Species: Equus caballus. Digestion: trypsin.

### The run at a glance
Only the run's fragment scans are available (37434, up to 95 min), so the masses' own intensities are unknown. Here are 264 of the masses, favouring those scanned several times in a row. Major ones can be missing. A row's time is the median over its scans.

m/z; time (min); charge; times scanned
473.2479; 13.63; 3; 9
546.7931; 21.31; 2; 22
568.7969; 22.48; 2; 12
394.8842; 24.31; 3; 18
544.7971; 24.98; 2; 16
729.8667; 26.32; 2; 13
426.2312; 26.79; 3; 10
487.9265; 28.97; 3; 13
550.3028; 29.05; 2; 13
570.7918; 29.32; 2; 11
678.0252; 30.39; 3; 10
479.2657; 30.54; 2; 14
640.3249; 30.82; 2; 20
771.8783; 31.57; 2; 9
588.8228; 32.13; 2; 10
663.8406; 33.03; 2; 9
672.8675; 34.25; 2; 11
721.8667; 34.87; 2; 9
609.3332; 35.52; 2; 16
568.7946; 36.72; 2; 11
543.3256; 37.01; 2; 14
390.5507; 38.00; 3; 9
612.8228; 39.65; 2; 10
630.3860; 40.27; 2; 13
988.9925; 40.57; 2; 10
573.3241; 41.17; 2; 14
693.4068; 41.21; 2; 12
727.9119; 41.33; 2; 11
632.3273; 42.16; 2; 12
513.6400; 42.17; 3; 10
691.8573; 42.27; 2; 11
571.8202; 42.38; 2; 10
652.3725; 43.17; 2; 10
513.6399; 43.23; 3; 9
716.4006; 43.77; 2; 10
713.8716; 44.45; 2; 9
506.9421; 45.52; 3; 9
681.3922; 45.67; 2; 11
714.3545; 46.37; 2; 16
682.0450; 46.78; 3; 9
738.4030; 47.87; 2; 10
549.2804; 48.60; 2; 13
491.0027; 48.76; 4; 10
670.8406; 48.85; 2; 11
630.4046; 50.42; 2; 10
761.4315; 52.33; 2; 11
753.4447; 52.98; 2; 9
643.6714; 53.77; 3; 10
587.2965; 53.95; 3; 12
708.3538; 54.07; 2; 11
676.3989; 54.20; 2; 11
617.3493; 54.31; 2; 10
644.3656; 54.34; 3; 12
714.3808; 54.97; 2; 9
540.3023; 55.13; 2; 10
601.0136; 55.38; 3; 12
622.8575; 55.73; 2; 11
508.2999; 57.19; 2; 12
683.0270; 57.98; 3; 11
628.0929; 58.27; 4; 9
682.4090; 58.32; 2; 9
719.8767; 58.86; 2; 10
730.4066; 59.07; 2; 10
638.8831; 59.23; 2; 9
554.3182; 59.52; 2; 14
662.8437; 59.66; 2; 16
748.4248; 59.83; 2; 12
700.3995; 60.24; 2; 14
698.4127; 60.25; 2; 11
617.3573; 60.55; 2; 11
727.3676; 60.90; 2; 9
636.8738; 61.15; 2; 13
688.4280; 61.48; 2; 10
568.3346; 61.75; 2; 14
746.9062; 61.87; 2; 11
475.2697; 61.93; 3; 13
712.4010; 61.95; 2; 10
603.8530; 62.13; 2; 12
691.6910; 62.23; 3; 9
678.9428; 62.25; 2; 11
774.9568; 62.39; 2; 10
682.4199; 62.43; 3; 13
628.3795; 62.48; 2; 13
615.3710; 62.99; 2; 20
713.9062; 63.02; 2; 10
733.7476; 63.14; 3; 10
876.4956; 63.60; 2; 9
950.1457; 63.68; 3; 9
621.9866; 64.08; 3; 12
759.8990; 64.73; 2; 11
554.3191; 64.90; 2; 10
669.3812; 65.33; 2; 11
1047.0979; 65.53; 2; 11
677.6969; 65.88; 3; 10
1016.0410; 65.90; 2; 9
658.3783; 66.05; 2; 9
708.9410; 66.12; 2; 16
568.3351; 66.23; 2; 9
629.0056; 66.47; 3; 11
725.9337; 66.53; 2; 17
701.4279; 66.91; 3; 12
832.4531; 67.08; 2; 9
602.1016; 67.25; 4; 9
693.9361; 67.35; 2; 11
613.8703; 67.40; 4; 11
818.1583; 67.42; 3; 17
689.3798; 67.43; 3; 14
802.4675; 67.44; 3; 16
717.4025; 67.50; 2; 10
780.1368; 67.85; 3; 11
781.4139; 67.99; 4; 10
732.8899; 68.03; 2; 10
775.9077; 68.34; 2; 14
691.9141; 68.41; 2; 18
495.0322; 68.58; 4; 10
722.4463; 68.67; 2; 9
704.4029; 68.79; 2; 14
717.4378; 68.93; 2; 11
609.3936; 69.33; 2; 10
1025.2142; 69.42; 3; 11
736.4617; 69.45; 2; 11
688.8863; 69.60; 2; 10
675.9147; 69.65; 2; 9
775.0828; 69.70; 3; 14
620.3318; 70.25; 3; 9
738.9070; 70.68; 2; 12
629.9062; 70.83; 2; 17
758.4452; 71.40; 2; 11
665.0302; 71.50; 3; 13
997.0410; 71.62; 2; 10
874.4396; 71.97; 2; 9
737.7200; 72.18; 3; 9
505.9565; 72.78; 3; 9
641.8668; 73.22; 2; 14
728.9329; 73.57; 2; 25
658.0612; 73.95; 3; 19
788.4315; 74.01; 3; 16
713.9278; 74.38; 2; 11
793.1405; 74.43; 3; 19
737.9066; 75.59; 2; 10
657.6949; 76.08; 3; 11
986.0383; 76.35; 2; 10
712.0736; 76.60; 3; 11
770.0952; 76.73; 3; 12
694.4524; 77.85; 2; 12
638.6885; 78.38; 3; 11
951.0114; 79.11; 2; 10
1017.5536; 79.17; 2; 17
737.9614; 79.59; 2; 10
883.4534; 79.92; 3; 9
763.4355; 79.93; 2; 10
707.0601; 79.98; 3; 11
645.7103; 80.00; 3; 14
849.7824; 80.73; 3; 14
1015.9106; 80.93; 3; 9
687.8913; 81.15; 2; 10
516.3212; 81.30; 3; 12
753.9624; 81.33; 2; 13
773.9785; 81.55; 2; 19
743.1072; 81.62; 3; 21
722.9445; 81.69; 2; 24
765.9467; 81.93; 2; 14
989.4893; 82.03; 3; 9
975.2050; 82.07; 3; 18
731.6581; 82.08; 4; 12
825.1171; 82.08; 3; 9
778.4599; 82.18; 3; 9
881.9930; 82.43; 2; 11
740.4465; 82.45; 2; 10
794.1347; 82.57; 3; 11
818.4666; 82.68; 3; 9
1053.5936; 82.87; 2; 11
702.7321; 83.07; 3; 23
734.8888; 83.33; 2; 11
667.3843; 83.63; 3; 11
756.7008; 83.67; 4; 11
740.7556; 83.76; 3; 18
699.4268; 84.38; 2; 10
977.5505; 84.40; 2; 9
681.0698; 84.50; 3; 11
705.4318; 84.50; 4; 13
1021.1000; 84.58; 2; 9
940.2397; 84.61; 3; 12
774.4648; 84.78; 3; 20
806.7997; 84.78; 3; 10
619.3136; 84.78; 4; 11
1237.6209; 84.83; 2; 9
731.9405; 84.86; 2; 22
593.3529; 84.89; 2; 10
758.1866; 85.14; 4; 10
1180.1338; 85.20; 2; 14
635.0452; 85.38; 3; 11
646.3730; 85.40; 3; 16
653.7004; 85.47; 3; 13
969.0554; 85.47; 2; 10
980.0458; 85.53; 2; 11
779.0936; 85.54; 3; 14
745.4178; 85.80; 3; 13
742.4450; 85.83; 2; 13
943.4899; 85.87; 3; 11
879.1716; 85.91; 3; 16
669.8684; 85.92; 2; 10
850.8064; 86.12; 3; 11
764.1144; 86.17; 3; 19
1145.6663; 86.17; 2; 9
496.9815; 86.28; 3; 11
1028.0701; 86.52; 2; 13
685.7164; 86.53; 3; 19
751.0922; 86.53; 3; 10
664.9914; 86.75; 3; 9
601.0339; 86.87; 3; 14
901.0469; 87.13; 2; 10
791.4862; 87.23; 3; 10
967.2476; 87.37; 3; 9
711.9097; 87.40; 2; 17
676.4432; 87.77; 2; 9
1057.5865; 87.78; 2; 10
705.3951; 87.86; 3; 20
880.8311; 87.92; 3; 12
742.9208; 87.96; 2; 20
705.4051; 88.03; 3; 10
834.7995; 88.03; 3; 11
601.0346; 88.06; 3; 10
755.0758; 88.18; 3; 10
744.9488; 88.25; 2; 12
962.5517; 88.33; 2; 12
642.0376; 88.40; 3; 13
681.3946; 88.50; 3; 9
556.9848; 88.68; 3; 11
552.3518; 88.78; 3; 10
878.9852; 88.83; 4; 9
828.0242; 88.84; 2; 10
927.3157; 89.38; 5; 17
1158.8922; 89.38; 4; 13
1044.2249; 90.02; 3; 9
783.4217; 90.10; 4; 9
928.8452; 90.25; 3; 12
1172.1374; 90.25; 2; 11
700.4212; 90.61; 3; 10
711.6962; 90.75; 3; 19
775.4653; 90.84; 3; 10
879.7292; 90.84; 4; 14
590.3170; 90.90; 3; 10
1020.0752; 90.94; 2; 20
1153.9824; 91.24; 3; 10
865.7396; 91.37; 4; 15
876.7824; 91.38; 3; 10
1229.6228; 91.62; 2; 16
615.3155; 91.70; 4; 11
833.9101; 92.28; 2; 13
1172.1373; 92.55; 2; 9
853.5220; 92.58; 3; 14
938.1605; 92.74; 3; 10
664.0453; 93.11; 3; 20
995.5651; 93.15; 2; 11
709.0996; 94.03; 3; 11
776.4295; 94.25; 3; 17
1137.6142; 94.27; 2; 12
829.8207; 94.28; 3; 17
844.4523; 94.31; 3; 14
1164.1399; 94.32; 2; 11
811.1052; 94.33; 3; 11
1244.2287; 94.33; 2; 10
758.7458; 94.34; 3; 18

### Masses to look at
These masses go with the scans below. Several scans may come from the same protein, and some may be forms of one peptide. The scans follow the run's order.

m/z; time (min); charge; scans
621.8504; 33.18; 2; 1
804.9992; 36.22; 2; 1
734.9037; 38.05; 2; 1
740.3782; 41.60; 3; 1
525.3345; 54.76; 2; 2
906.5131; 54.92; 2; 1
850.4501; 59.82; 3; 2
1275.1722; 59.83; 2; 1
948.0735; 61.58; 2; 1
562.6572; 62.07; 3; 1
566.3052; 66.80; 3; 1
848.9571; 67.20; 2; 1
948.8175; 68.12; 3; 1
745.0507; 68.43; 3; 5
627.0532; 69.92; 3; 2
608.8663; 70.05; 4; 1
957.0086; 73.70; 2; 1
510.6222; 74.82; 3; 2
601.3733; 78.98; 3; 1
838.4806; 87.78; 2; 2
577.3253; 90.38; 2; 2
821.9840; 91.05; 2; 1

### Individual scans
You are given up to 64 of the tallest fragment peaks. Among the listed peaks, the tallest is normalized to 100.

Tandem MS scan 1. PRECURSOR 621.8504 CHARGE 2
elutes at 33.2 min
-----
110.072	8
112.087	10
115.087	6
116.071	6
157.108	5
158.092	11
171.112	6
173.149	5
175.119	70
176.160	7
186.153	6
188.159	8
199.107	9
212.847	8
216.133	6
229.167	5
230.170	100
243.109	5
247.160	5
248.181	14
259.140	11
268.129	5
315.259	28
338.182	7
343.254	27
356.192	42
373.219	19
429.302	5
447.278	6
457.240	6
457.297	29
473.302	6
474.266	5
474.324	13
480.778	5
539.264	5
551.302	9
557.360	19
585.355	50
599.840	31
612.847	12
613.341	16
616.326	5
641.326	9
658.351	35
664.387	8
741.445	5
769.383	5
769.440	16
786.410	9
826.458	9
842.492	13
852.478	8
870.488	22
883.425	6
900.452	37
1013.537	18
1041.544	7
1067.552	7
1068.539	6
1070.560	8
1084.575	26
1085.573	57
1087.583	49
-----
Match: [+229.1629]-LNQPSTPTR
Match confidence: 99%
Source protein: Dual specificity mitogen-activated protein kinase kinase 2 (MAP2K2, F6YUU0)
Fragment ions: 112.087 imm R-NH3, 157.108 y1-H2O, 158.092 y1-NH3, 171.112 TP-CO internal, 175.119 y1, 199.107 TP internal, 230.170 tag ion, 243.109 NQ internal, 259.140 y2-NH3, 315.259 a1, 343.254 b1, 356.192 y3-NH3, 373.219 y3, 429.302 a2, 457.240 y4-NH3, 457.297 b2, 474.266 y4, 557.360 a3, 585.355 b3, 612.847 precursor-H2O(2+), 613.341 precursor-NH3(2+), 641.326 y6-NH3, 658.351 y6, 741.445 a5, 769.383 y7-NH3, 769.440 b5, 786.410 y7, 842.492 a6, 852.478 b6-H2O, 870.488 b6, 883.425 y8-NH3, 900.452 y8

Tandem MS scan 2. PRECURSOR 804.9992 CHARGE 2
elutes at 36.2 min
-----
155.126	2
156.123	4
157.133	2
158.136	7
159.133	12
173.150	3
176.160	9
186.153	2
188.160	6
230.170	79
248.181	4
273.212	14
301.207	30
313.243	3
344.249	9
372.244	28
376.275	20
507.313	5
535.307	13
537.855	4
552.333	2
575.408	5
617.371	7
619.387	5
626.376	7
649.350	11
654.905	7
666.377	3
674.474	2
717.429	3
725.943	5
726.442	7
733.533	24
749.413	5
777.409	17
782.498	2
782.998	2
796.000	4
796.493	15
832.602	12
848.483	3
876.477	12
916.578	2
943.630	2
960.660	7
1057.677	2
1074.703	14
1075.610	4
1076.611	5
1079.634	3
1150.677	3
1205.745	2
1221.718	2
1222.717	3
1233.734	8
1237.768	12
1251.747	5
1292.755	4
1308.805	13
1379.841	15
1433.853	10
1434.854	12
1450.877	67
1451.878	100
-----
Match: [+229.1629]-AAYNQVK[+229.1629]K[+229.1629]
Match confidence: 99%
Source protein: Cytochrome b-c1 complex subunit 2, mitochondrial (K9K4B9)
Fragment ions: 230.170 tag ion, 273.212 a1, 301.207 b1, 344.249 a2, 372.244 b2, 376.275 y1, 507.313 a3, 535.307 b3, 537.855 y5(2+), 617.371 b7(2+), 619.387 y6(2+), 649.350 b4, 654.905 y7(2+), 733.533 y2, 749.413 a5, 777.409 b5, 796.000 precursor-H2O(2+), 796.493 precursor-NH3(2+), 832.602 y3, 848.483 a6, 876.477 b6, 943.630 y4-NH3, 960.660 y4, 1057.677 y5-NH3, 1074.703 y5, 1205.745 a7, 1233.734 b7, 1237.768 y6, 1308.805 y7

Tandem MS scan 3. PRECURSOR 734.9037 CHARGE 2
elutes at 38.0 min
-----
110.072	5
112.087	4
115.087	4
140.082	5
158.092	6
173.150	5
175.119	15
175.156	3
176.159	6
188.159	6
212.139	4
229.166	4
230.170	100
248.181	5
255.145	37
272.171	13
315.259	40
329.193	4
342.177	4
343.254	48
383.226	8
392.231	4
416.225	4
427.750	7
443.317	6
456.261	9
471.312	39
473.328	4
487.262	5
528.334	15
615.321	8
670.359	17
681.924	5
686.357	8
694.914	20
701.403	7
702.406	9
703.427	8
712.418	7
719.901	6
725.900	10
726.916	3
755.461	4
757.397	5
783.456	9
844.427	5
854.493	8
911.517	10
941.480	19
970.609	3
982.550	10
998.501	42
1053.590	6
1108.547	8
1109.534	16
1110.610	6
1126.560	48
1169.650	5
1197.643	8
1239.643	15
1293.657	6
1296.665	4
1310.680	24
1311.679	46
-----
Match: [+229.1629]-AGEAGQLAAAGPAR
Match confidence: 80%
Runners-up: [+229.1629]-AGEAGQLAAAGAPR (prob. 5%)
These differ by one swap of neighbours.
Source protein: Heparan-sulfate 6-O-sulfotransferase (HS6ST3, F7DUK3), if the peptide is right
Fragment ions for the first candidate: 112.087 imm R-NH3, 158.092 y1-NH3, 175.119 y1, 230.170 tag ion, 427.750 y9(2+), 456.261 y10(2+), 725.900 precursor-H2O(2+), 854.493 y9, 911.517 y10, 982.550 y11

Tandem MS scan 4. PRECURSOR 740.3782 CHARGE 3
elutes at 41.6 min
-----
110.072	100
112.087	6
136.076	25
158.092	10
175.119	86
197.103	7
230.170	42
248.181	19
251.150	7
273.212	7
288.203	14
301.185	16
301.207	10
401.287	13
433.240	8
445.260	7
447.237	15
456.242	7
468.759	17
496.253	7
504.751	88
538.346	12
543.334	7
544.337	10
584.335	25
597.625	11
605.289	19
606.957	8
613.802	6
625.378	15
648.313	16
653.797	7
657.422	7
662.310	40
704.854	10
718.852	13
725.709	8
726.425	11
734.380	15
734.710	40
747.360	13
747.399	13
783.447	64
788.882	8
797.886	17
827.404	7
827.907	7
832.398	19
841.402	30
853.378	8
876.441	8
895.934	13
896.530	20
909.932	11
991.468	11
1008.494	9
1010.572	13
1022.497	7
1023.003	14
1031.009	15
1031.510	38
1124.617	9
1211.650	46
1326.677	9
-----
Match: [+229.1629]-AGSRYEDSNNLGTSHLLR
Match confidence: 99%
Source protein: Cytochrome b-c1 complex subunit 2, mitochondrial (K9K4B9)
Fragment ions: 110.072 imm H, 112.087 imm R-NH3, 136.076 imm Y, 158.092 y1-NH3, 175.119 y1, 230.170 tag ion, 251.150 HL internal, 273.212 a1, 288.203 y2, 301.185 b4(2+), 301.207 b1, 401.287 y3, 445.260 b3, 447.237 b6(2+), 504.751 b7(2+), 538.346 y4, 584.335 b4-NH3, 605.289 b9(2+), 625.378 y5, 653.797 b10-NH3(2+), 662.310 b10(2+), 718.852 b11(2+), 726.425 y6, 734.380 precursor-H2O(3+), 734.710 precursor-NH3(3+), 747.360 b12(2+), 747.399 b5-NH3, 783.447 y7, 788.882 b13-H2O(2+), 797.886 b13(2+), 832.398 b14-H2O(2+), 841.402 b14(2+), 876.441 b6-NH3, 896.530 y8, 909.932 b15(2+), 991.468 b7-NH3, 1008.494 b7, 1010.572 y9, 1124.617 y10, 1211.650 y11, 1326.677 y12

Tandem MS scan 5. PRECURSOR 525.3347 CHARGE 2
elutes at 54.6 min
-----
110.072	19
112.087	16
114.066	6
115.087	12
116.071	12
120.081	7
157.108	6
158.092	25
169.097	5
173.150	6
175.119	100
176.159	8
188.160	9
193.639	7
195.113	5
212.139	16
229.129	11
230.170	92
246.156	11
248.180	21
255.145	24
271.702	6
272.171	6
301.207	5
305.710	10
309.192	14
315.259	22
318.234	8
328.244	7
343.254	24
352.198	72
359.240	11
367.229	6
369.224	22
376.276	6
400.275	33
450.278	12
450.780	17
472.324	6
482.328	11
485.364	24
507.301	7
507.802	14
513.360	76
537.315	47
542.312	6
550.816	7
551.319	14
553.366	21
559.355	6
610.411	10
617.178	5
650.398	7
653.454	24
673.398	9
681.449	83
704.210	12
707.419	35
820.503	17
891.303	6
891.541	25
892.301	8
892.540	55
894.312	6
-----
Match: [+229.1629]-LGLPAPPR
Match confidence: 99%
Source protein: Mitochondrial amidoxime reducing component 2 (MTARC2, F7BNX8)
Fragment ions: 112.087 imm R-NH3, 157.108 y1-H2O, 158.092 y1-NH3, 169.097 PA internal, 175.119 y1, 195.113 PP internal, 230.170 tag ion, 255.145 y2-NH3, 272.171 y2, 315.259 a1, 343.254 b1, 352.198 y3-NH3, 369.224 y3, 400.275 b2, 485.364 a3, 513.360 b3, 537.315 y5, 610.411 b4, 650.398 y6, 653.454 a5, 681.449 b5, 707.419 y7

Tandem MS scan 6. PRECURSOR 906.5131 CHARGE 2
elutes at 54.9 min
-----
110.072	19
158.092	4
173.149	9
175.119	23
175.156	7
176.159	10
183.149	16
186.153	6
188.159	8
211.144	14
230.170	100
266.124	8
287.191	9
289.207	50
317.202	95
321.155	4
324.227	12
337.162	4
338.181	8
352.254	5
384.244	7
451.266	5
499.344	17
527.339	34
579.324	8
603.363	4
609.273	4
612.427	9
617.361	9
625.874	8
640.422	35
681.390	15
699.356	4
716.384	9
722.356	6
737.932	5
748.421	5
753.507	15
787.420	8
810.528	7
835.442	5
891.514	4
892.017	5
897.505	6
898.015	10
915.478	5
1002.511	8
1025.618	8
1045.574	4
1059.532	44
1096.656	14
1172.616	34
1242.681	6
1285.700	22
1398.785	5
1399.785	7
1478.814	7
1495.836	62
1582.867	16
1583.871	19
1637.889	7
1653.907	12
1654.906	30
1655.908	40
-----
Match: [+229.1629]-SPILLGSQAHQIYR
Match confidence: 99%
Source protein: 3-hydroxyisobutyrate dehydrogenase (HIBADH, F6XXT9)
Fragment ions: 110.072 imm H, 158.092 y1-NH3, 175.119 y1, 183.149 PI-CO internal, 211.144 PI internal, 230.170 tag ion, 266.124 HQ internal, 289.207 a1, 317.202 b1, 321.155 y2-NH3, 324.227 PIL internal, 337.162 QAH internal, 338.181 y2, 451.266 y3, 499.344 a3, 527.339 b3, 579.324 y4, 612.427 a4, 617.361 b10(2+), 640.422 b4, 681.390 b11(2+), 699.356 y5-NH3, 716.384 y5, 737.932 b12(2+), 748.421 y13(2+), 753.507 b5, 787.420 y6, 810.528 b6, 915.478 y7, 1002.511 y8, 1025.618 b8, 1059.532 y9, 1096.656 b9, 1172.616 y10, 1285.700 y11, 1398.785 y12, 1399.785 y12 13C, 1478.814 y13-NH3, 1495.836 y13

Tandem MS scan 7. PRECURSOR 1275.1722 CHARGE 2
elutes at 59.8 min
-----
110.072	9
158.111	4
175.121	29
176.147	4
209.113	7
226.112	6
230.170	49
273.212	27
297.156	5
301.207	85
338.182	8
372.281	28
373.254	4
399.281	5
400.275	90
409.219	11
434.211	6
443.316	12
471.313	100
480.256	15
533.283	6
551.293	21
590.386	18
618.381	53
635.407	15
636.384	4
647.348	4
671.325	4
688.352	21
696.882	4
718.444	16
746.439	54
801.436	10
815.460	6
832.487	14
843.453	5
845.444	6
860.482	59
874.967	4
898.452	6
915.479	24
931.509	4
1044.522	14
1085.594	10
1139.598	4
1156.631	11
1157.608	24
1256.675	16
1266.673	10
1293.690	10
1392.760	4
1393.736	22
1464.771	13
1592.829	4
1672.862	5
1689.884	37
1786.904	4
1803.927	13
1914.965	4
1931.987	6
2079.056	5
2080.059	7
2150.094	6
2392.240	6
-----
Match: [+229.1629]-AVAFQNPQAHVIENLHAAAYR
Match confidence: 99%
Source protein: Cytochrome b-c1 complex subunit 2, mitochondrial (K9K4B9)
Fragment ions: 110.072 imm H, 175.121 y1, 230.170 tag ion, 273.212 a1, 297.156 PQA internal, 301.207 b1, 338.182 y2, 372.281 a2, 400.275 b2, 409.219 y3, 434.211 PQAH internal, 443.316 a3, 471.313 b3, 480.256 y4, 533.283 PQAHV internal, 551.293 y5, 590.386 a4, 618.381 b4, 647.348 b10(2+), 671.325 y6-NH3, 688.352 y6, 696.882 b11(2+), 718.444 a5, 746.439 b5, 801.436 y7, 832.487 a6, 843.453 b6-NH3, 845.444 y15(2+), 860.482 b6, 874.967 b14(2+), 898.452 y8-NH3, 915.479 y8, 931.509 b15(2+), 1044.522 y9, 1085.594 b8, 1139.598 b9-NH3, 1156.631 b9, 1157.608 y10, 1256.675 y11, 1266.673 precursor-NH3(2+), 1293.690 b10, 1392.760 b11, 1393.736 y12, 1464.771 y13, 1592.829 y14, 1672.862 y15-NH3, 1689.884 y15, 1786.904 y16-NH3, 1803.927 y16, 1914.965 y17-NH3, 1931.987 y17, 2079.056 y18, 2080.059 y18 13C, 2150.094 y19

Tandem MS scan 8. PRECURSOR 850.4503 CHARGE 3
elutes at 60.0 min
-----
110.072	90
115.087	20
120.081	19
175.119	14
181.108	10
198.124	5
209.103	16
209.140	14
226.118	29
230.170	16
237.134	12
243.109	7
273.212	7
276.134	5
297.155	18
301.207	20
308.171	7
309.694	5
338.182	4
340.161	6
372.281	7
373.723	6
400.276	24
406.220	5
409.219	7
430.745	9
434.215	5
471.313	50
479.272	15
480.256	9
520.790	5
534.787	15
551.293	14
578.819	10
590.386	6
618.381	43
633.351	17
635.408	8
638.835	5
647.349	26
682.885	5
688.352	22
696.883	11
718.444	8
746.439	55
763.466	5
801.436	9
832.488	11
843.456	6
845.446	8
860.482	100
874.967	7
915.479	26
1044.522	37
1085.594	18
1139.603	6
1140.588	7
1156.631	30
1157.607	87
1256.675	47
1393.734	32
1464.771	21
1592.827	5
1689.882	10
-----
Same neutral mass as scan 7, at another charge and at about the same time. Shared peaks include that scan's y9, y10, y11, y12, y13, y14, y15 and y15(2+).
Match: [+229.1629]-AVAFQNPQAHVIENLHAAAYR
Match confidence: 99%
Source protein: Cytochrome b-c1 complex subunit 2, mitochondrial (K9K4B9)
Fragment ions: 110.072 imm H, 120.081 imm F, 175.119 y1, 181.108 AH-CO internal, 198.124 PQ-CO internal, 209.103 AH internal, 209.140 HV-CO internal, 226.118 PQ internal, 230.170 tag ion, 237.134 HV internal, 243.109 QN internal, 273.212 a1, 276.134 FQ internal, 297.155 PQA internal, 301.207 b1, 308.171 AHV internal, 338.182 y2, 340.161 QNP internal, 372.281 a2, 400.276 b2, 409.219 y3, 434.215 PQAH internal, 471.313 b3, 480.256 y4, 551.293 y5, 590.386 a4, 618.381 b4, 638.835 b10-NH3(2+), 647.349 b10(2+), 688.352 y6, 696.883 b11(2+), 718.444 a5, 746.439 b5, 801.436 y7, 832.488 a6, 843.456 b6-NH3, 845.446 y15(2+), 860.482 b6, 874.967 b14(2+), 915.479 y8, 1044.522 y9, 1085.594 b8, 1139.603 b9-NH3, 1140.588 y10-NH3, 1156.631 b9, 1157.607 y10, 1256.675 y11, 1393.734 y12, 1464.771 y13, 1592.827 y14, 1689.882 y15

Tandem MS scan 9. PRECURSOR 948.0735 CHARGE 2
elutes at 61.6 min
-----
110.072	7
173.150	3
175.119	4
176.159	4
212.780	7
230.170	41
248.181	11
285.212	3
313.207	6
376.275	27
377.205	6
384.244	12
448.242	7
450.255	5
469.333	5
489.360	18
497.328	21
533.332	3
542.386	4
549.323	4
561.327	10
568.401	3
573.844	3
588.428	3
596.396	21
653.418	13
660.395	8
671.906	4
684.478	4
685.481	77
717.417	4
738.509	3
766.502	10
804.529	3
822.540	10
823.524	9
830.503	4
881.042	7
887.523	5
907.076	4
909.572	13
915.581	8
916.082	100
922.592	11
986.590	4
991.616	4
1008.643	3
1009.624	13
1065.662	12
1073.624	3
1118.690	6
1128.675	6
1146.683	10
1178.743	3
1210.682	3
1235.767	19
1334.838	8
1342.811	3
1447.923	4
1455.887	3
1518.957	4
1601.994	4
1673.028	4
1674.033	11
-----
Match: [+229.1629]-M[+15.9949]ALVGLGVSHPVLK[+229.1629]
Match confidence: 99%
Source protein: Cytochrome b-c1 complex subunit 2, mitochondrial (K9K4B9)
Fragment ions: 110.072 imm H, 230.170 tag ion, 376.275 y1, 377.205 b1, 384.244 b2-CH4SO, 448.242 b2, 489.360 y2, 497.328 b3-CH4SO, 533.332 y8(2+), 561.327 b3, 588.428 y3, 596.396 b4-CH4SO, 653.418 b5-CH4SO, 660.395 b4, 685.481 y4, 717.417 b5, 766.502 b6-CH4SO, 822.540 y5, 823.524 b7-CH4SO, 830.503 b6, 887.523 b7, 909.572 y6, 916.082 precursor-CH4SO(2+), 922.592 b8-CH4SO, 986.590 b8, 991.616 y7-NH3, 1008.643 y7, 1009.624 b9-CH4SO, 1065.662 y8, 1073.624 b9, 1146.683 b10-CH4SO, 1178.743 y9, 1210.682 b10, 1235.767 y10, 1334.838 y11, 1342.811 b12-CH4SO, 1447.923 y12, 1455.887 b13-CH4SO, 1518.957 y13

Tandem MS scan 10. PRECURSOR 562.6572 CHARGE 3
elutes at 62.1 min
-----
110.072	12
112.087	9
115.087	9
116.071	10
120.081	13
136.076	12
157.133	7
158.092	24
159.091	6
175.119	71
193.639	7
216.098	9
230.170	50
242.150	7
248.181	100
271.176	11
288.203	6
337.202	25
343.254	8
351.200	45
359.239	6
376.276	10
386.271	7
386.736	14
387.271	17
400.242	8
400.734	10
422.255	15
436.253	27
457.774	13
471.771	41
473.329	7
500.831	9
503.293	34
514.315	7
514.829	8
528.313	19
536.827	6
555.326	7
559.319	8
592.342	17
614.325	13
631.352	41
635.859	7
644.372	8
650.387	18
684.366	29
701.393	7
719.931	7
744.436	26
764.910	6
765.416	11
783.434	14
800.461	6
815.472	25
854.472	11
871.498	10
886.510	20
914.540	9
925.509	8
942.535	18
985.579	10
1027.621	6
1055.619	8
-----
Match: [+229.1629]-RWEVAALQSQLR
Match confidence: 99%
Source protein: Cytochrome b-c1 complex subunit 2, mitochondrial (K9K4B9)
Fragment ions: 112.087 imm R-NH3, 158.092 y1-NH3, 159.091 imm W, 175.119 y1, 193.639 b1(2+), 216.098 QS internal, 230.170 tag ion, 242.150 LQ internal, 271.176 y2-NH3, 288.203 y2, 351.200 b3(2+), 386.271 b1, 400.734 b4(2+), 436.253 b5(2+), 471.771 b6(2+), 503.293 y4, 528.313 b7(2+), 555.326 b2-NH3, 592.342 b8(2+), 614.325 y5-NH3, 631.352 y5, 635.859 b9(2+), 684.366 b3-NH3, 701.393 b3, 744.436 y6, 783.434 b4-NH3, 800.461 b4, 815.472 y7, 854.472 b5-NH3, 871.498 b5, 886.510 y8, 914.540 a6, 925.509 b6-NH3, 942.535 b6, 985.579 y9, 1027.621 a7, 1055.619 b7

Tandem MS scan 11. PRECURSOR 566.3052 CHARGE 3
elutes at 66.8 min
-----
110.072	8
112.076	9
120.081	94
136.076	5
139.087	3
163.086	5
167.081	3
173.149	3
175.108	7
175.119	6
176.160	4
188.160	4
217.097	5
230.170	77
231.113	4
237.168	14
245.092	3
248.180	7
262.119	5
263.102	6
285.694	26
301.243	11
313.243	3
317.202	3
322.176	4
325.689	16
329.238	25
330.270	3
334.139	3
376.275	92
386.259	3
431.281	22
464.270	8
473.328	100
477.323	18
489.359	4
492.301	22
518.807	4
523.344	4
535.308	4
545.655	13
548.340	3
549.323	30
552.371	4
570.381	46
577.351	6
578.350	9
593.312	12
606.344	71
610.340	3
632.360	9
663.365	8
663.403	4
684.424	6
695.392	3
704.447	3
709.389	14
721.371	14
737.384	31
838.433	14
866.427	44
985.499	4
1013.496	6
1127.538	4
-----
Match: [+229.1629]-VYNMEFNPPK[+229.1629]
Match confidence: 99%
Source protein: GTP:AMP phosphotransferase AK3, mitochondrial (AK3, A0A5F5PGT1)
Fragment ions: 120.081 imm F, 136.076 imm Y, 230.170 tag ion, 237.168 y2(2+), 262.119 FN internal, 285.694 y3(2+), 301.243 a1, 329.238 b1, 376.275 y1, 473.328 y2, 492.301 b2, 552.371 y3-H2O, 570.381 y3, 578.350 a3, 606.344 b3, 684.424 y4, 709.389 a4, 737.384 b4, 838.433 a5, 866.427 b5, 985.499 a6, 1013.496 b6, 1127.538 b7

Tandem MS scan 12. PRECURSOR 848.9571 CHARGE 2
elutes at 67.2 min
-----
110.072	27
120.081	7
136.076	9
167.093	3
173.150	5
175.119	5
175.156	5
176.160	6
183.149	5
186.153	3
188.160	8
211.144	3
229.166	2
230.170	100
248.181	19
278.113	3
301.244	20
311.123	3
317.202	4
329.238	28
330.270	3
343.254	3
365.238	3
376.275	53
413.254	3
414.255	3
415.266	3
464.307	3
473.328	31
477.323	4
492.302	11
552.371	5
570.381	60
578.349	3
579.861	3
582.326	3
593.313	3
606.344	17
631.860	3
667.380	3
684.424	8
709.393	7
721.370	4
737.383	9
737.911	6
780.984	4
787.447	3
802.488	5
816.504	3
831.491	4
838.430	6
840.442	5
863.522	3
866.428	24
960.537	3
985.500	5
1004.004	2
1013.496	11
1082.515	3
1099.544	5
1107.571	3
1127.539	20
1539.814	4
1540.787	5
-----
The same neutral mass as scan 11, in a different charge state and at about the same time. The peaks in common include that scan's b4, b5, b6, b7, y1, y2, y3 and y4.
Match: [+229.1629]-VYNMEFNPPK[+229.1629]
Match confidence: 99%
Source protein: GTP:AMP phosphotransferase AK3, mitochondrial (AK3, A0A5F5PGT1)
Fragment ions: 120.081 imm F, 136.076 imm Y, 230.170 tag ion, 278.113 YN internal, 301.244 a1, 329.238 b1, 376.275 y1, 464.307 a2, 473.328 y2, 492.302 b2, 552.371 y3-H2O, 570.381 y3, 578.349 a3, 606.344 b3, 684.424 y4, 709.393 a4, 737.383 b4, 831.491 y5, 838.430 a5, 840.442 precursor-NH3(2+), 866.428 b5, 960.537 y6, 985.500 a6, 1013.496 b6, 1099.544 a7, 1127.539 b7

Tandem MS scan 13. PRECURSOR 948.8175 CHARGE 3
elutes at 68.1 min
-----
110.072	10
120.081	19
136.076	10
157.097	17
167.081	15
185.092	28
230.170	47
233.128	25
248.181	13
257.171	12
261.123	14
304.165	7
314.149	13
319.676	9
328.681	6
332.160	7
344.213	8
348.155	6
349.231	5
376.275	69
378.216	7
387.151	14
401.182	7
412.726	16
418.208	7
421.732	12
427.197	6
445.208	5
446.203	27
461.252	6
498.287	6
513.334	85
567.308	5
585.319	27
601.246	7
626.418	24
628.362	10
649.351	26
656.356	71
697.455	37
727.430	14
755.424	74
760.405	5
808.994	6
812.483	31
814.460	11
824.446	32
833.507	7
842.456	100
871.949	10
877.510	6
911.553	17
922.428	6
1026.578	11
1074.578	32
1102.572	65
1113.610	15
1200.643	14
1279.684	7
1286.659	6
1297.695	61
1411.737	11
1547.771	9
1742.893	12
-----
Match: [+229.1629]-GGPGSAVSPYPSFNPSSDVDALHK[+229.1629]
Match confidence: 99%
Source protein: Annexin A1 (ANXA1, Q8HZM6)
Fragment ions: 110.072 imm H, 120.081 imm F, 136.076 imm Y, 157.097 SP-CO internal, 167.081 SP-H2O internal, 185.092 SP internal, 230.170 tag ion, 233.128 PY-CO internal, 257.171 y2(2+), 261.123 PY internal, 314.149 PSF-H2O internal, 332.160 PSF internal, 344.213 b2, 348.155 SPY internal, 349.231 y4(2+), 376.275 y1, 387.151 PSSD internal, 445.208 SPYP internal, 446.203 PSFN internal, 498.287 b4, 513.334 y2, 567.308 b5-H2O, 585.319 b5, 601.246 PSSDVD internal, 626.418 y3, 628.362 a6, 649.351 y10(2+), 656.356 b6, 697.455 y4, 727.430 a7, 755.424 b7, 812.483 y5, 814.460 a8, 824.446 b8-H2O, 842.456 b8, 871.949 y14(2+), 911.553 y6, 1026.578 y7, 1074.578 a10, 1102.572 b10, 1113.610 y8, 1200.643 y9, 1286.659 b12, 1297.695 y10, 1411.737 y11, 1547.771 b14, 1742.893 y14

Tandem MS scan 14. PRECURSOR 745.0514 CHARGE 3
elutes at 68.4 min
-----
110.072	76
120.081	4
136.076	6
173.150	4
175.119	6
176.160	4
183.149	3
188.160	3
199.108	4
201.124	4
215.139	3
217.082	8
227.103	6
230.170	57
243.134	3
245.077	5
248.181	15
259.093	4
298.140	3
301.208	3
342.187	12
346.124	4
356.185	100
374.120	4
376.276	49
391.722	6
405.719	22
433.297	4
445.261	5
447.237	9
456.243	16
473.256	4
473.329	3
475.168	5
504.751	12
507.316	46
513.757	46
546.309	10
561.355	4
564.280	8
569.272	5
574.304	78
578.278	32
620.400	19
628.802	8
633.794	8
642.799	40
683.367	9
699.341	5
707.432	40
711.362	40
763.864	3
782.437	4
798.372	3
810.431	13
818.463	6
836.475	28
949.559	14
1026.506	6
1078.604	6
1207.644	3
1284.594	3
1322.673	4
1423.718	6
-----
Match: [+229.1629]-ASGEHVTDEELESLMK[+229.1629]
Match confidence: 99%
Source protein: Troponin C, skeletal muscle (NCOA5, F6W0D2)
Fragment ions: 110.072 imm H, 201.124 VT internal, 215.139 EL-CO internal, 217.082 TD internal, 230.170 tag ion, 243.134 EL internal, 245.077 DE internal, 259.093 EE internal, 301.208 b1, 346.124 TDE internal, 356.185 b5(2+), 374.120 DEE internal, 376.276 y1, 405.719 b6(2+), 445.261 b3, 447.237 b7-H2O(2+), 456.243 b7(2+), 475.168 TDEE internal, 504.751 b8-H2O(2+), 507.316 y2, 513.757 b8(2+), 546.309 a4, 569.272 b9-H2O(2+), 574.304 b4, 578.278 b9(2+), 620.400 y3, 633.794 b10-H2O(2+), 642.799 b10(2+), 683.367 a5, 699.341 b11(2+), 707.432 y4, 711.362 b5, 763.864 b12(2+), 782.437 a6, 798.372 b13-H2O(2+), 810.431 b6, 818.463 y5-H2O, 836.475 y5, 949.559 y6, 1026.506 b8, 1078.604 y7, 1207.644 y8, 1284.594 b10, 1322.673 y9, 1423.718 y10

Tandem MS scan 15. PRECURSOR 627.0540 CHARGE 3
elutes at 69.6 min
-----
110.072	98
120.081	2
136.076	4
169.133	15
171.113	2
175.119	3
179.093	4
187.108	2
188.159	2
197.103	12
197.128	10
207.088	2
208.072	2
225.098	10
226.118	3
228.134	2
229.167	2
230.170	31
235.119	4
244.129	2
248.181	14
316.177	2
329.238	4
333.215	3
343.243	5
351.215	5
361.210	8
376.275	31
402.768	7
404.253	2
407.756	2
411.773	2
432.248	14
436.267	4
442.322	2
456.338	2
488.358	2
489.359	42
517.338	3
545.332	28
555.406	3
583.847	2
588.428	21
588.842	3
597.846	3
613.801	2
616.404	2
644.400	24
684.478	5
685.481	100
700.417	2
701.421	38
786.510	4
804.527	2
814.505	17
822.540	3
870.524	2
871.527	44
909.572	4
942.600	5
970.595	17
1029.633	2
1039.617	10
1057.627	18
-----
Against scan 9, the neutral mass is about 15.99 Da lighter. Recurring here: scan 9's y1, y2, y3, y4, y5 and y6. Moved by the same mass: scan 9's b1 to 361.210, b2 to 432.248, b3 to 545.332, b4 to 644.400, b5 to 701.421.
Match: [+229.1629]-MALVGLGVSHPVLK[+229.1629]
Match confidence: 99%
Source protein: Cytochrome b-c1 complex subunit 2, mitochondrial (K9K4B9)
Fragment ions: 110.072 imm H, 169.133 PV-CO internal, 171.113 GL internal, 187.108 VS internal, 197.103 SH-CO internal, 197.128 PV internal, 207.088 SH-H2O internal, 225.098 SH internal, 226.118 GVS-H2O internal, 228.134 GLG internal, 230.170 tag ion, 235.119 HP internal, 244.129 GVS internal, 333.215 a1, 343.243 y4(2+), 361.210 b1, 376.275 y1, 404.253 a2, 411.773 y5(2+), 432.248 b2, 489.359 y2, 517.338 a3, 545.332 b3, 588.428 y3, 588.842 b10-H2O(2+), 597.846 b10(2+), 616.404 a4, 644.400 b4, 685.481 y4, 701.421 b5, 786.510 a6, 814.505 b6, 822.540 y5, 871.527 b7, 909.572 y6, 942.600 a8, 970.595 b8, 1029.633 a9, 1039.617 b9-H2O, 1057.627 b9

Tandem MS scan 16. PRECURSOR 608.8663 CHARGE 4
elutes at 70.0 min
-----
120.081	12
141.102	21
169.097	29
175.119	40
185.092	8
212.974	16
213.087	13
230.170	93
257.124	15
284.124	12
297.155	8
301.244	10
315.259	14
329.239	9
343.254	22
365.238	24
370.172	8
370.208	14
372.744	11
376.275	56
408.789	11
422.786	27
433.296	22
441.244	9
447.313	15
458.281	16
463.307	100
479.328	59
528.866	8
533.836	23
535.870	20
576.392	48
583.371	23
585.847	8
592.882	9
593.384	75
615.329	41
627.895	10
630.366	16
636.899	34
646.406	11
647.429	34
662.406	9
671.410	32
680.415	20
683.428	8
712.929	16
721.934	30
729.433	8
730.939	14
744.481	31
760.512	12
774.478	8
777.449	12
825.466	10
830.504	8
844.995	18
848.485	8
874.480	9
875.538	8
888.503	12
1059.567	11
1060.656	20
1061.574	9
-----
Match: [+229.1629]-K[+229.1629]GSLLIDSSTIDPAISK[+229.1629]
Match confidence: 99%
Source protein: 3-hydroxyisobutyrate dehydrogenase (HIBADH, F6XXT9)
Fragment ions: 141.102 PA-CO internal, 169.097 PA internal, 185.092 DP-CO internal, 213.087 DP internal, 230.170 tag ion, 284.124 DPA internal, 372.744 y5(2+), 376.275 y1, 422.786 b4(2+), 463.307 y2, 479.328 b5(2+), 535.870 b6(2+), 576.392 y3, 593.384 b7(2+), 627.895 b8-H2O(2+), 636.899 b8(2+), 647.429 y4, 671.410 b9-H2O(2+), 680.415 b9(2+), 721.934 b10-H2O(2+), 730.939 b10(2+), 744.481 y5, 844.995 b12(2+)

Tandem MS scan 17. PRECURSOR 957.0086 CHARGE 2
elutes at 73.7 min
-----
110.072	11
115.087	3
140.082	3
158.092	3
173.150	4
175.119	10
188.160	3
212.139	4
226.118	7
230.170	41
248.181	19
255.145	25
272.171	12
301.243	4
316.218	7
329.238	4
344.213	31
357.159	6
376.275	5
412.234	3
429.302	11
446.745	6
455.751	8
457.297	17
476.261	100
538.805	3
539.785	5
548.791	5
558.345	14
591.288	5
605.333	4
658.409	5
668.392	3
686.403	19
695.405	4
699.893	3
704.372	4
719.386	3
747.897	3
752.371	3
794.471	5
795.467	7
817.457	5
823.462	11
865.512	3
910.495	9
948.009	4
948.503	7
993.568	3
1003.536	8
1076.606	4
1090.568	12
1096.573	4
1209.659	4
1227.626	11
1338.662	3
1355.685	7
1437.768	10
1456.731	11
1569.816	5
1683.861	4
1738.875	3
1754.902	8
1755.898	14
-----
Match: [+229.1629]-NLTQHSWLLDGFPR
Match confidence: 99%
Source protein: GTP:AMP phosphotransferase AK3, mitochondrial (AK3, A0A5F5PGT1)
Fragment ions: 110.072 imm H, 158.092 y1-NH3, 175.119 y1, 230.170 tag ion, 255.145 y2-NH3, 272.171 y2, 316.218 a1, 344.213 b1, 429.302 a2, 457.297 b2, 476.261 y4, 539.785 b7-H2O(2+), 548.791 b7(2+), 558.345 b3, 591.288 y5, 605.333 b8(2+), 658.409 a4, 668.392 b4-H2O, 686.403 b4, 704.372 y6, 719.386 b10(2+), 747.897 b11(2+), 795.467 a5, 817.457 y7, 823.462 b5, 910.495 b6, 948.009 precursor-H2O(2+), 948.503 precursor-NH3(2+), 1003.536 y8, 1090.568 y9, 1096.573 b7, 1209.659 b8, 1227.626 y10, 1338.662 y11-NH3, 1355.685 y11, 1437.768 b10, 1456.731 y12, 1569.816 y13

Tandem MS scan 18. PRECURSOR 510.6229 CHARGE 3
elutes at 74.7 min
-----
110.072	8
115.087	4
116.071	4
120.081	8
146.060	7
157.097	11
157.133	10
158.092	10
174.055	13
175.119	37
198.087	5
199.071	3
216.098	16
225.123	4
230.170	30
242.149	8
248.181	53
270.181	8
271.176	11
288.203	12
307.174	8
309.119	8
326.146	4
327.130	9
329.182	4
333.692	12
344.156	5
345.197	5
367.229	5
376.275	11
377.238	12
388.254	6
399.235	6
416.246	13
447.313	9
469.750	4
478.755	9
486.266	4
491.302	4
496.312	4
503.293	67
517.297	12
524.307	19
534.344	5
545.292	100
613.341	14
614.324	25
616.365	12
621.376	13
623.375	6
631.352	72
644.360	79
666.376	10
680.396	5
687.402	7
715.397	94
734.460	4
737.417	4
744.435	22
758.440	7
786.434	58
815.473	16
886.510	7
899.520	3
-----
Compared with scan 10, the neutral mass is about 156.10 Da lighter. The peaks in common include that scan's y1, y2, y4, y5, y6, y7 and y8. Moved by the same mass: scan 10's b3 to 545.292 (b2 here), b4 to 644.360 (b3 here), b5 to 715.397 (b4 here), b6 to 786.434 (b5 here), b7 to 899.520 (b6 here).
Match: [+229.1629]-WEVAALQSQLR
Match confidence: 99%
Source protein: Cytochrome b-c1 complex subunit 2, mitochondrial (K9K4B9)
Fragment ions: 158.092 y1-NH3, 175.119 y1, 198.087 QS-H2O internal, 216.098 QS internal, 230.170 tag ion, 242.149 LQ internal, 271.176 y2-NH3, 288.203 y2, 307.174 y5-H2O(2+), 326.146 QSQ-H2O internal, 329.182 LQS internal, 344.156 QSQ internal, 388.254 a1, 399.235 y3-NH3, 416.246 b1, 486.266 y4-NH3, 503.293 y4, 517.297 a2, 545.292 b2, 613.341 y5-H2O, 614.324 y5-NH3, 616.365 a3, 631.352 y5, 644.360 b3, 687.402 a4, 715.397 b4, 744.435 y6, 758.440 a5, 786.434 b5, 815.473 y7, 886.510 y8, 899.520 b6

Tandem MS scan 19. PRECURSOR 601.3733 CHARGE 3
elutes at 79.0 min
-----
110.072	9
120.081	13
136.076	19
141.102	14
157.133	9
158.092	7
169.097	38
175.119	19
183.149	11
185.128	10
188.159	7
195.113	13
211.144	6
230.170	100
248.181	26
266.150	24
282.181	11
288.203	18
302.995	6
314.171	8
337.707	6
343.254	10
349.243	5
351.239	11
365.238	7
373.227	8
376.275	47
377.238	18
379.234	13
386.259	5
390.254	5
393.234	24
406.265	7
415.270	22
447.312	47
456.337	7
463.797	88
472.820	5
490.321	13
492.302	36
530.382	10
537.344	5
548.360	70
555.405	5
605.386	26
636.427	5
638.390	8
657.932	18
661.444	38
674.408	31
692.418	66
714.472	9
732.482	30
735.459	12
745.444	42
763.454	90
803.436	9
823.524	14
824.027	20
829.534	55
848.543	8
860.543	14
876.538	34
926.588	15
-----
Match: [+229.1629]-YVISAIPPALTAK[+229.1629]
Match confidence: 99%
Source protein: Amine oxidase [flavin-containing] A (MAOA, Q5NU32)
Fragment ions: 136.076 imm Y, 141.102 PA-CO internal, 157.133 AI-CO internal, 169.097 PA internal, 183.149 IP-CO internal, 185.128 AI internal, 195.113 PP internal, 211.144 IP internal, 230.170 tag ion, 266.150 PPA internal, 282.181 AIP internal, 365.238 a1, 376.275 y1, 379.234 AIPP internal, 393.234 b1, 406.265 y6-H2O(2+), 415.270 y6(2+), 447.312 y2, 463.797 y7(2+), 492.302 b2, 548.360 y3, 605.386 b3, 661.444 y4, 674.408 b4-H2O, 692.418 b4, 714.472 y5-H2O, 732.482 y5, 735.459 a5, 745.444 b5-H2O, 763.454 b5, 829.534 y6, 848.543 a6, 876.538 b6, 926.588 y7

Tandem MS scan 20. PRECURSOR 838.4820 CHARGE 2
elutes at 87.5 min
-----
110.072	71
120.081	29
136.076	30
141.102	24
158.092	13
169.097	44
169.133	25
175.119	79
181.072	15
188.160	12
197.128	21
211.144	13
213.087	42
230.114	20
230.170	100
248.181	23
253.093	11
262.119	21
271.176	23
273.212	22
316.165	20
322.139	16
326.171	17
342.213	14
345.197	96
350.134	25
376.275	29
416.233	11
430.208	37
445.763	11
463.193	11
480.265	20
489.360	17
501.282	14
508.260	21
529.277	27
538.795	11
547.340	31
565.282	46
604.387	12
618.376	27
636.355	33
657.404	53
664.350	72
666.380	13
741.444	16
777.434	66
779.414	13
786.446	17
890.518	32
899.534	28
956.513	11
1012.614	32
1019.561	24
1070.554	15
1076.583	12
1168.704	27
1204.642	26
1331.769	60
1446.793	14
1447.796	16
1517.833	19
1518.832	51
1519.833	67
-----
Match: [+229.1629]-DYGVLLEGAGLALR
Match confidence: 99%
Source protein: Thioredoxin-dependent peroxide reductase, mitochondrial (PRDX3, F6Z7J2)
Fragment ions: 136.076 imm Y, 158.092 y1-NH3, 175.119 y1, 230.170 tag ion, 271.176 y2-NH3, 342.213 y3-NH3, 345.197 b1, 480.265 a2, 508.260 b2, 547.340 y11-H2O(2+), 565.282 b3, 636.355 a4, 657.404 y7, 664.350 b4, 777.434 b5, 786.446 y8, 890.518 b6, 899.534 y9, 1012.614 y10, 1019.561 b7, 1076.583 b8, 1168.704 y12, 1204.642 b10, 1331.769 y13

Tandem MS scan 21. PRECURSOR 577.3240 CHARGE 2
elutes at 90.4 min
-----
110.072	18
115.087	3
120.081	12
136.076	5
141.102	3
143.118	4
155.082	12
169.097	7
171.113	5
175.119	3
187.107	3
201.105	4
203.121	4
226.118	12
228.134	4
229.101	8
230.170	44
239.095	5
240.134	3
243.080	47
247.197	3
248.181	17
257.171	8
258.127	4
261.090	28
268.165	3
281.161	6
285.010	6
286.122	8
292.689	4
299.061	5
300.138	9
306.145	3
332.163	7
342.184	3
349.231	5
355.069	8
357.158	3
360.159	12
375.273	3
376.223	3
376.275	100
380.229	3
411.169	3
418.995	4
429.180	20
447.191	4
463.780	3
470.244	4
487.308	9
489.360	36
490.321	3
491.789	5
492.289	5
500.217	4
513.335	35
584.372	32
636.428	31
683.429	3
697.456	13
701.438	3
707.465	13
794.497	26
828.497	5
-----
Match: [+42.0106]-SMVSAFLK[+229.1629]
Match confidence: 99%
Source protein: Annexin A1 (ANXA1, Q8HZM6)
Fragment ions: 120.081 imm F, 169.097 VS-H2O internal, 187.107 VS internal, 230.170 tag ion, 243.080 b2-H2O, 261.090 b2, 306.145 SAF internal, 332.163 a3, 360.159 b3, 376.275 y1, 429.180 b4-H2O, 447.191 b4, 489.360 y2, 500.217 b5-H2O, 636.428 y3, 707.465 y4, 794.497 y5

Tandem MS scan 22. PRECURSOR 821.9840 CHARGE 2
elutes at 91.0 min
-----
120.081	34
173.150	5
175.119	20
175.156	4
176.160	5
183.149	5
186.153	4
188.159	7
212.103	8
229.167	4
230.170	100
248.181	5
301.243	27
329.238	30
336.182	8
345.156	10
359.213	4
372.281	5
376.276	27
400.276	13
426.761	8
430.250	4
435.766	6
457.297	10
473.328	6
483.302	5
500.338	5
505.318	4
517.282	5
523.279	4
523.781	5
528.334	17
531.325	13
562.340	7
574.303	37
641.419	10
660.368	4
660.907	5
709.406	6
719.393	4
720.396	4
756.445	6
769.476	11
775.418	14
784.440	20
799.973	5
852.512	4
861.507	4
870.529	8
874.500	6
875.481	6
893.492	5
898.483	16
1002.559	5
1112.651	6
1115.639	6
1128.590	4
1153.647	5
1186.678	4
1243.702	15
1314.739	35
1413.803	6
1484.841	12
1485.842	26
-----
Match: [+229.1629]-VAGALQTIETALAR
Match confidence: 99%
Source protein: FAD synthase (FLAD1, A0A9L0TAM0)
Fragment ions: 175.119 y1, 230.170 tag ion, 301.243 a1, 329.238 b1, 372.281 a2, 400.276 b2, 457.297 b3, 500.338 a4, 528.334 b4, 531.325 y5, 641.419 b5, 660.368 y6, 769.476 b6, 852.512 b7-H2O, 870.529 b7, 874.500 y8, 1002.559 y9, 1112.651 b9, 1115.639 y10, 1186.678 y11, 1243.702 y12, 1314.739 y13

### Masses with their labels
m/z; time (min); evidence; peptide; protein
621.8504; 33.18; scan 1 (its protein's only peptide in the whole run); [+229.1629]-LNQPSTPTR; MAP2K2 (rests on one peptide)
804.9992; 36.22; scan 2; [+229.1629]-AAYNQVK[+229.1629]K[+229.1629]; Cytochrome b-c1 complex subunit 2, mitochondrial (K9K4B9)
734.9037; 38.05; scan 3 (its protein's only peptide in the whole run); [+229.1629]-AGEAGQLAAAGPAR (uncertain); HS6ST3, if the peptide is right (rests on one peptide)
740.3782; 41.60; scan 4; [+229.1629]-AGSRYEDSNNLGTSHLLR; Cytochrome b-c1 complex subunit 2, mitochondrial (K9K4B9)
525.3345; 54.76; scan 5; [+229.1629]-LGLPAPPR; MTARC2
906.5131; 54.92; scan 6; [+229.1629]-SPILLGSQAHQIYR; HIBADH
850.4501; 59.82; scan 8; [+229.1629]-AVAFQNPQAHVIENLHAAAYR; Cytochrome b-c1 complex subunit 2, mitochondrial (K9K4B9)
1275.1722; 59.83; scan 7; [+229.1629]-AVAFQNPQAHVIENLHAAAYR; Cytochrome b-c1 complex subunit 2, mitochondrial (K9K4B9)
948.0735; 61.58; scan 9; [+229.1629]-M[+15.9949]ALVGLGVSHPVLK[+229.1629]; Cytochrome b-c1 complex subunit 2, mitochondrial (K9K4B9)
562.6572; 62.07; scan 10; [+229.1629]-RWEVAALQSQLR; Cytochrome b-c1 complex subunit 2, mitochondrial (K9K4B9)
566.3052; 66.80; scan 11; [+229.1629]-VYNMEFNPPK[+229.1629]; AK3
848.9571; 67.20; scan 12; [+229.1629]-VYNMEFNPPK[+229.1629]; AK3
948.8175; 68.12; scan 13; [+229.1629]-GGPGSAVSPYPSFNPSSDVDALHK[+229.1629]; ANXA1
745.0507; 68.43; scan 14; [+229.1629]-ASGEHVTDEELESLMK[+229.1629]; NCOA5
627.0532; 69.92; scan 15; [+229.1629]-MALVGLGVSHPVLK[+229.1629]; Cytochrome b-c1 complex subunit 2, mitochondrial (K9K4B9)
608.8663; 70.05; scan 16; [+229.1629]-K[+229.1629]GSLLIDSSTIDPAISK[+229.1629]; HIBADH
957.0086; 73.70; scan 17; [+229.1629]-NLTQHSWLLDGFPR; AK3
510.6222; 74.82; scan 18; [+229.1629]-WEVAALQSQLR; Cytochrome b-c1 complex subunit 2, mitochondrial (K9K4B9)
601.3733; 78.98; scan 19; [+229.1629]-YVISAIPPALTAK[+229.1629]; MAOA
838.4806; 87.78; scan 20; [+229.1629]-DYGVLLEGAGLALR; PRDX3
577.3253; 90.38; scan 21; [+42.0106]-SMVSAFLK[+229.1629]; ANXA1
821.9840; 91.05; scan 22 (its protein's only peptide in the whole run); [+229.1629]-VAGALQTIETALAR; FLAD1 (rests on one peptide)

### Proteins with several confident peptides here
- Scans 2, 4, 7, 8, 9, 10, 15 and 18: 6 peptides of Cytochrome b-c1 complex subunit 2, mitochondrial (K9K4B9). These scans cover residues 67-84, 148-159, 163-183, 218-231 and 353-360 of its 453 residues.
- Scans 6 and 16: 2 peptides of 3-hydroxyisobutyrate dehydrogenase (HIBADH, F6XXT9). These scans cover residues 207-223 and 380-393 of its 418 residues.
- Scans 11, 12 and 17: 2 peptides of GTP:AMP phosphotransferase AK3, mitochondrial (AK3, A0A5F5PGT1). These scans cover residues 81-94 and 137-146 of its 257 residues.
- Scans 13 and 21: 2 peptides of Annexin A1 (ANXA1, Q8HZM6). These scans cover residues 2-9 and 30-53 of its 346 residues.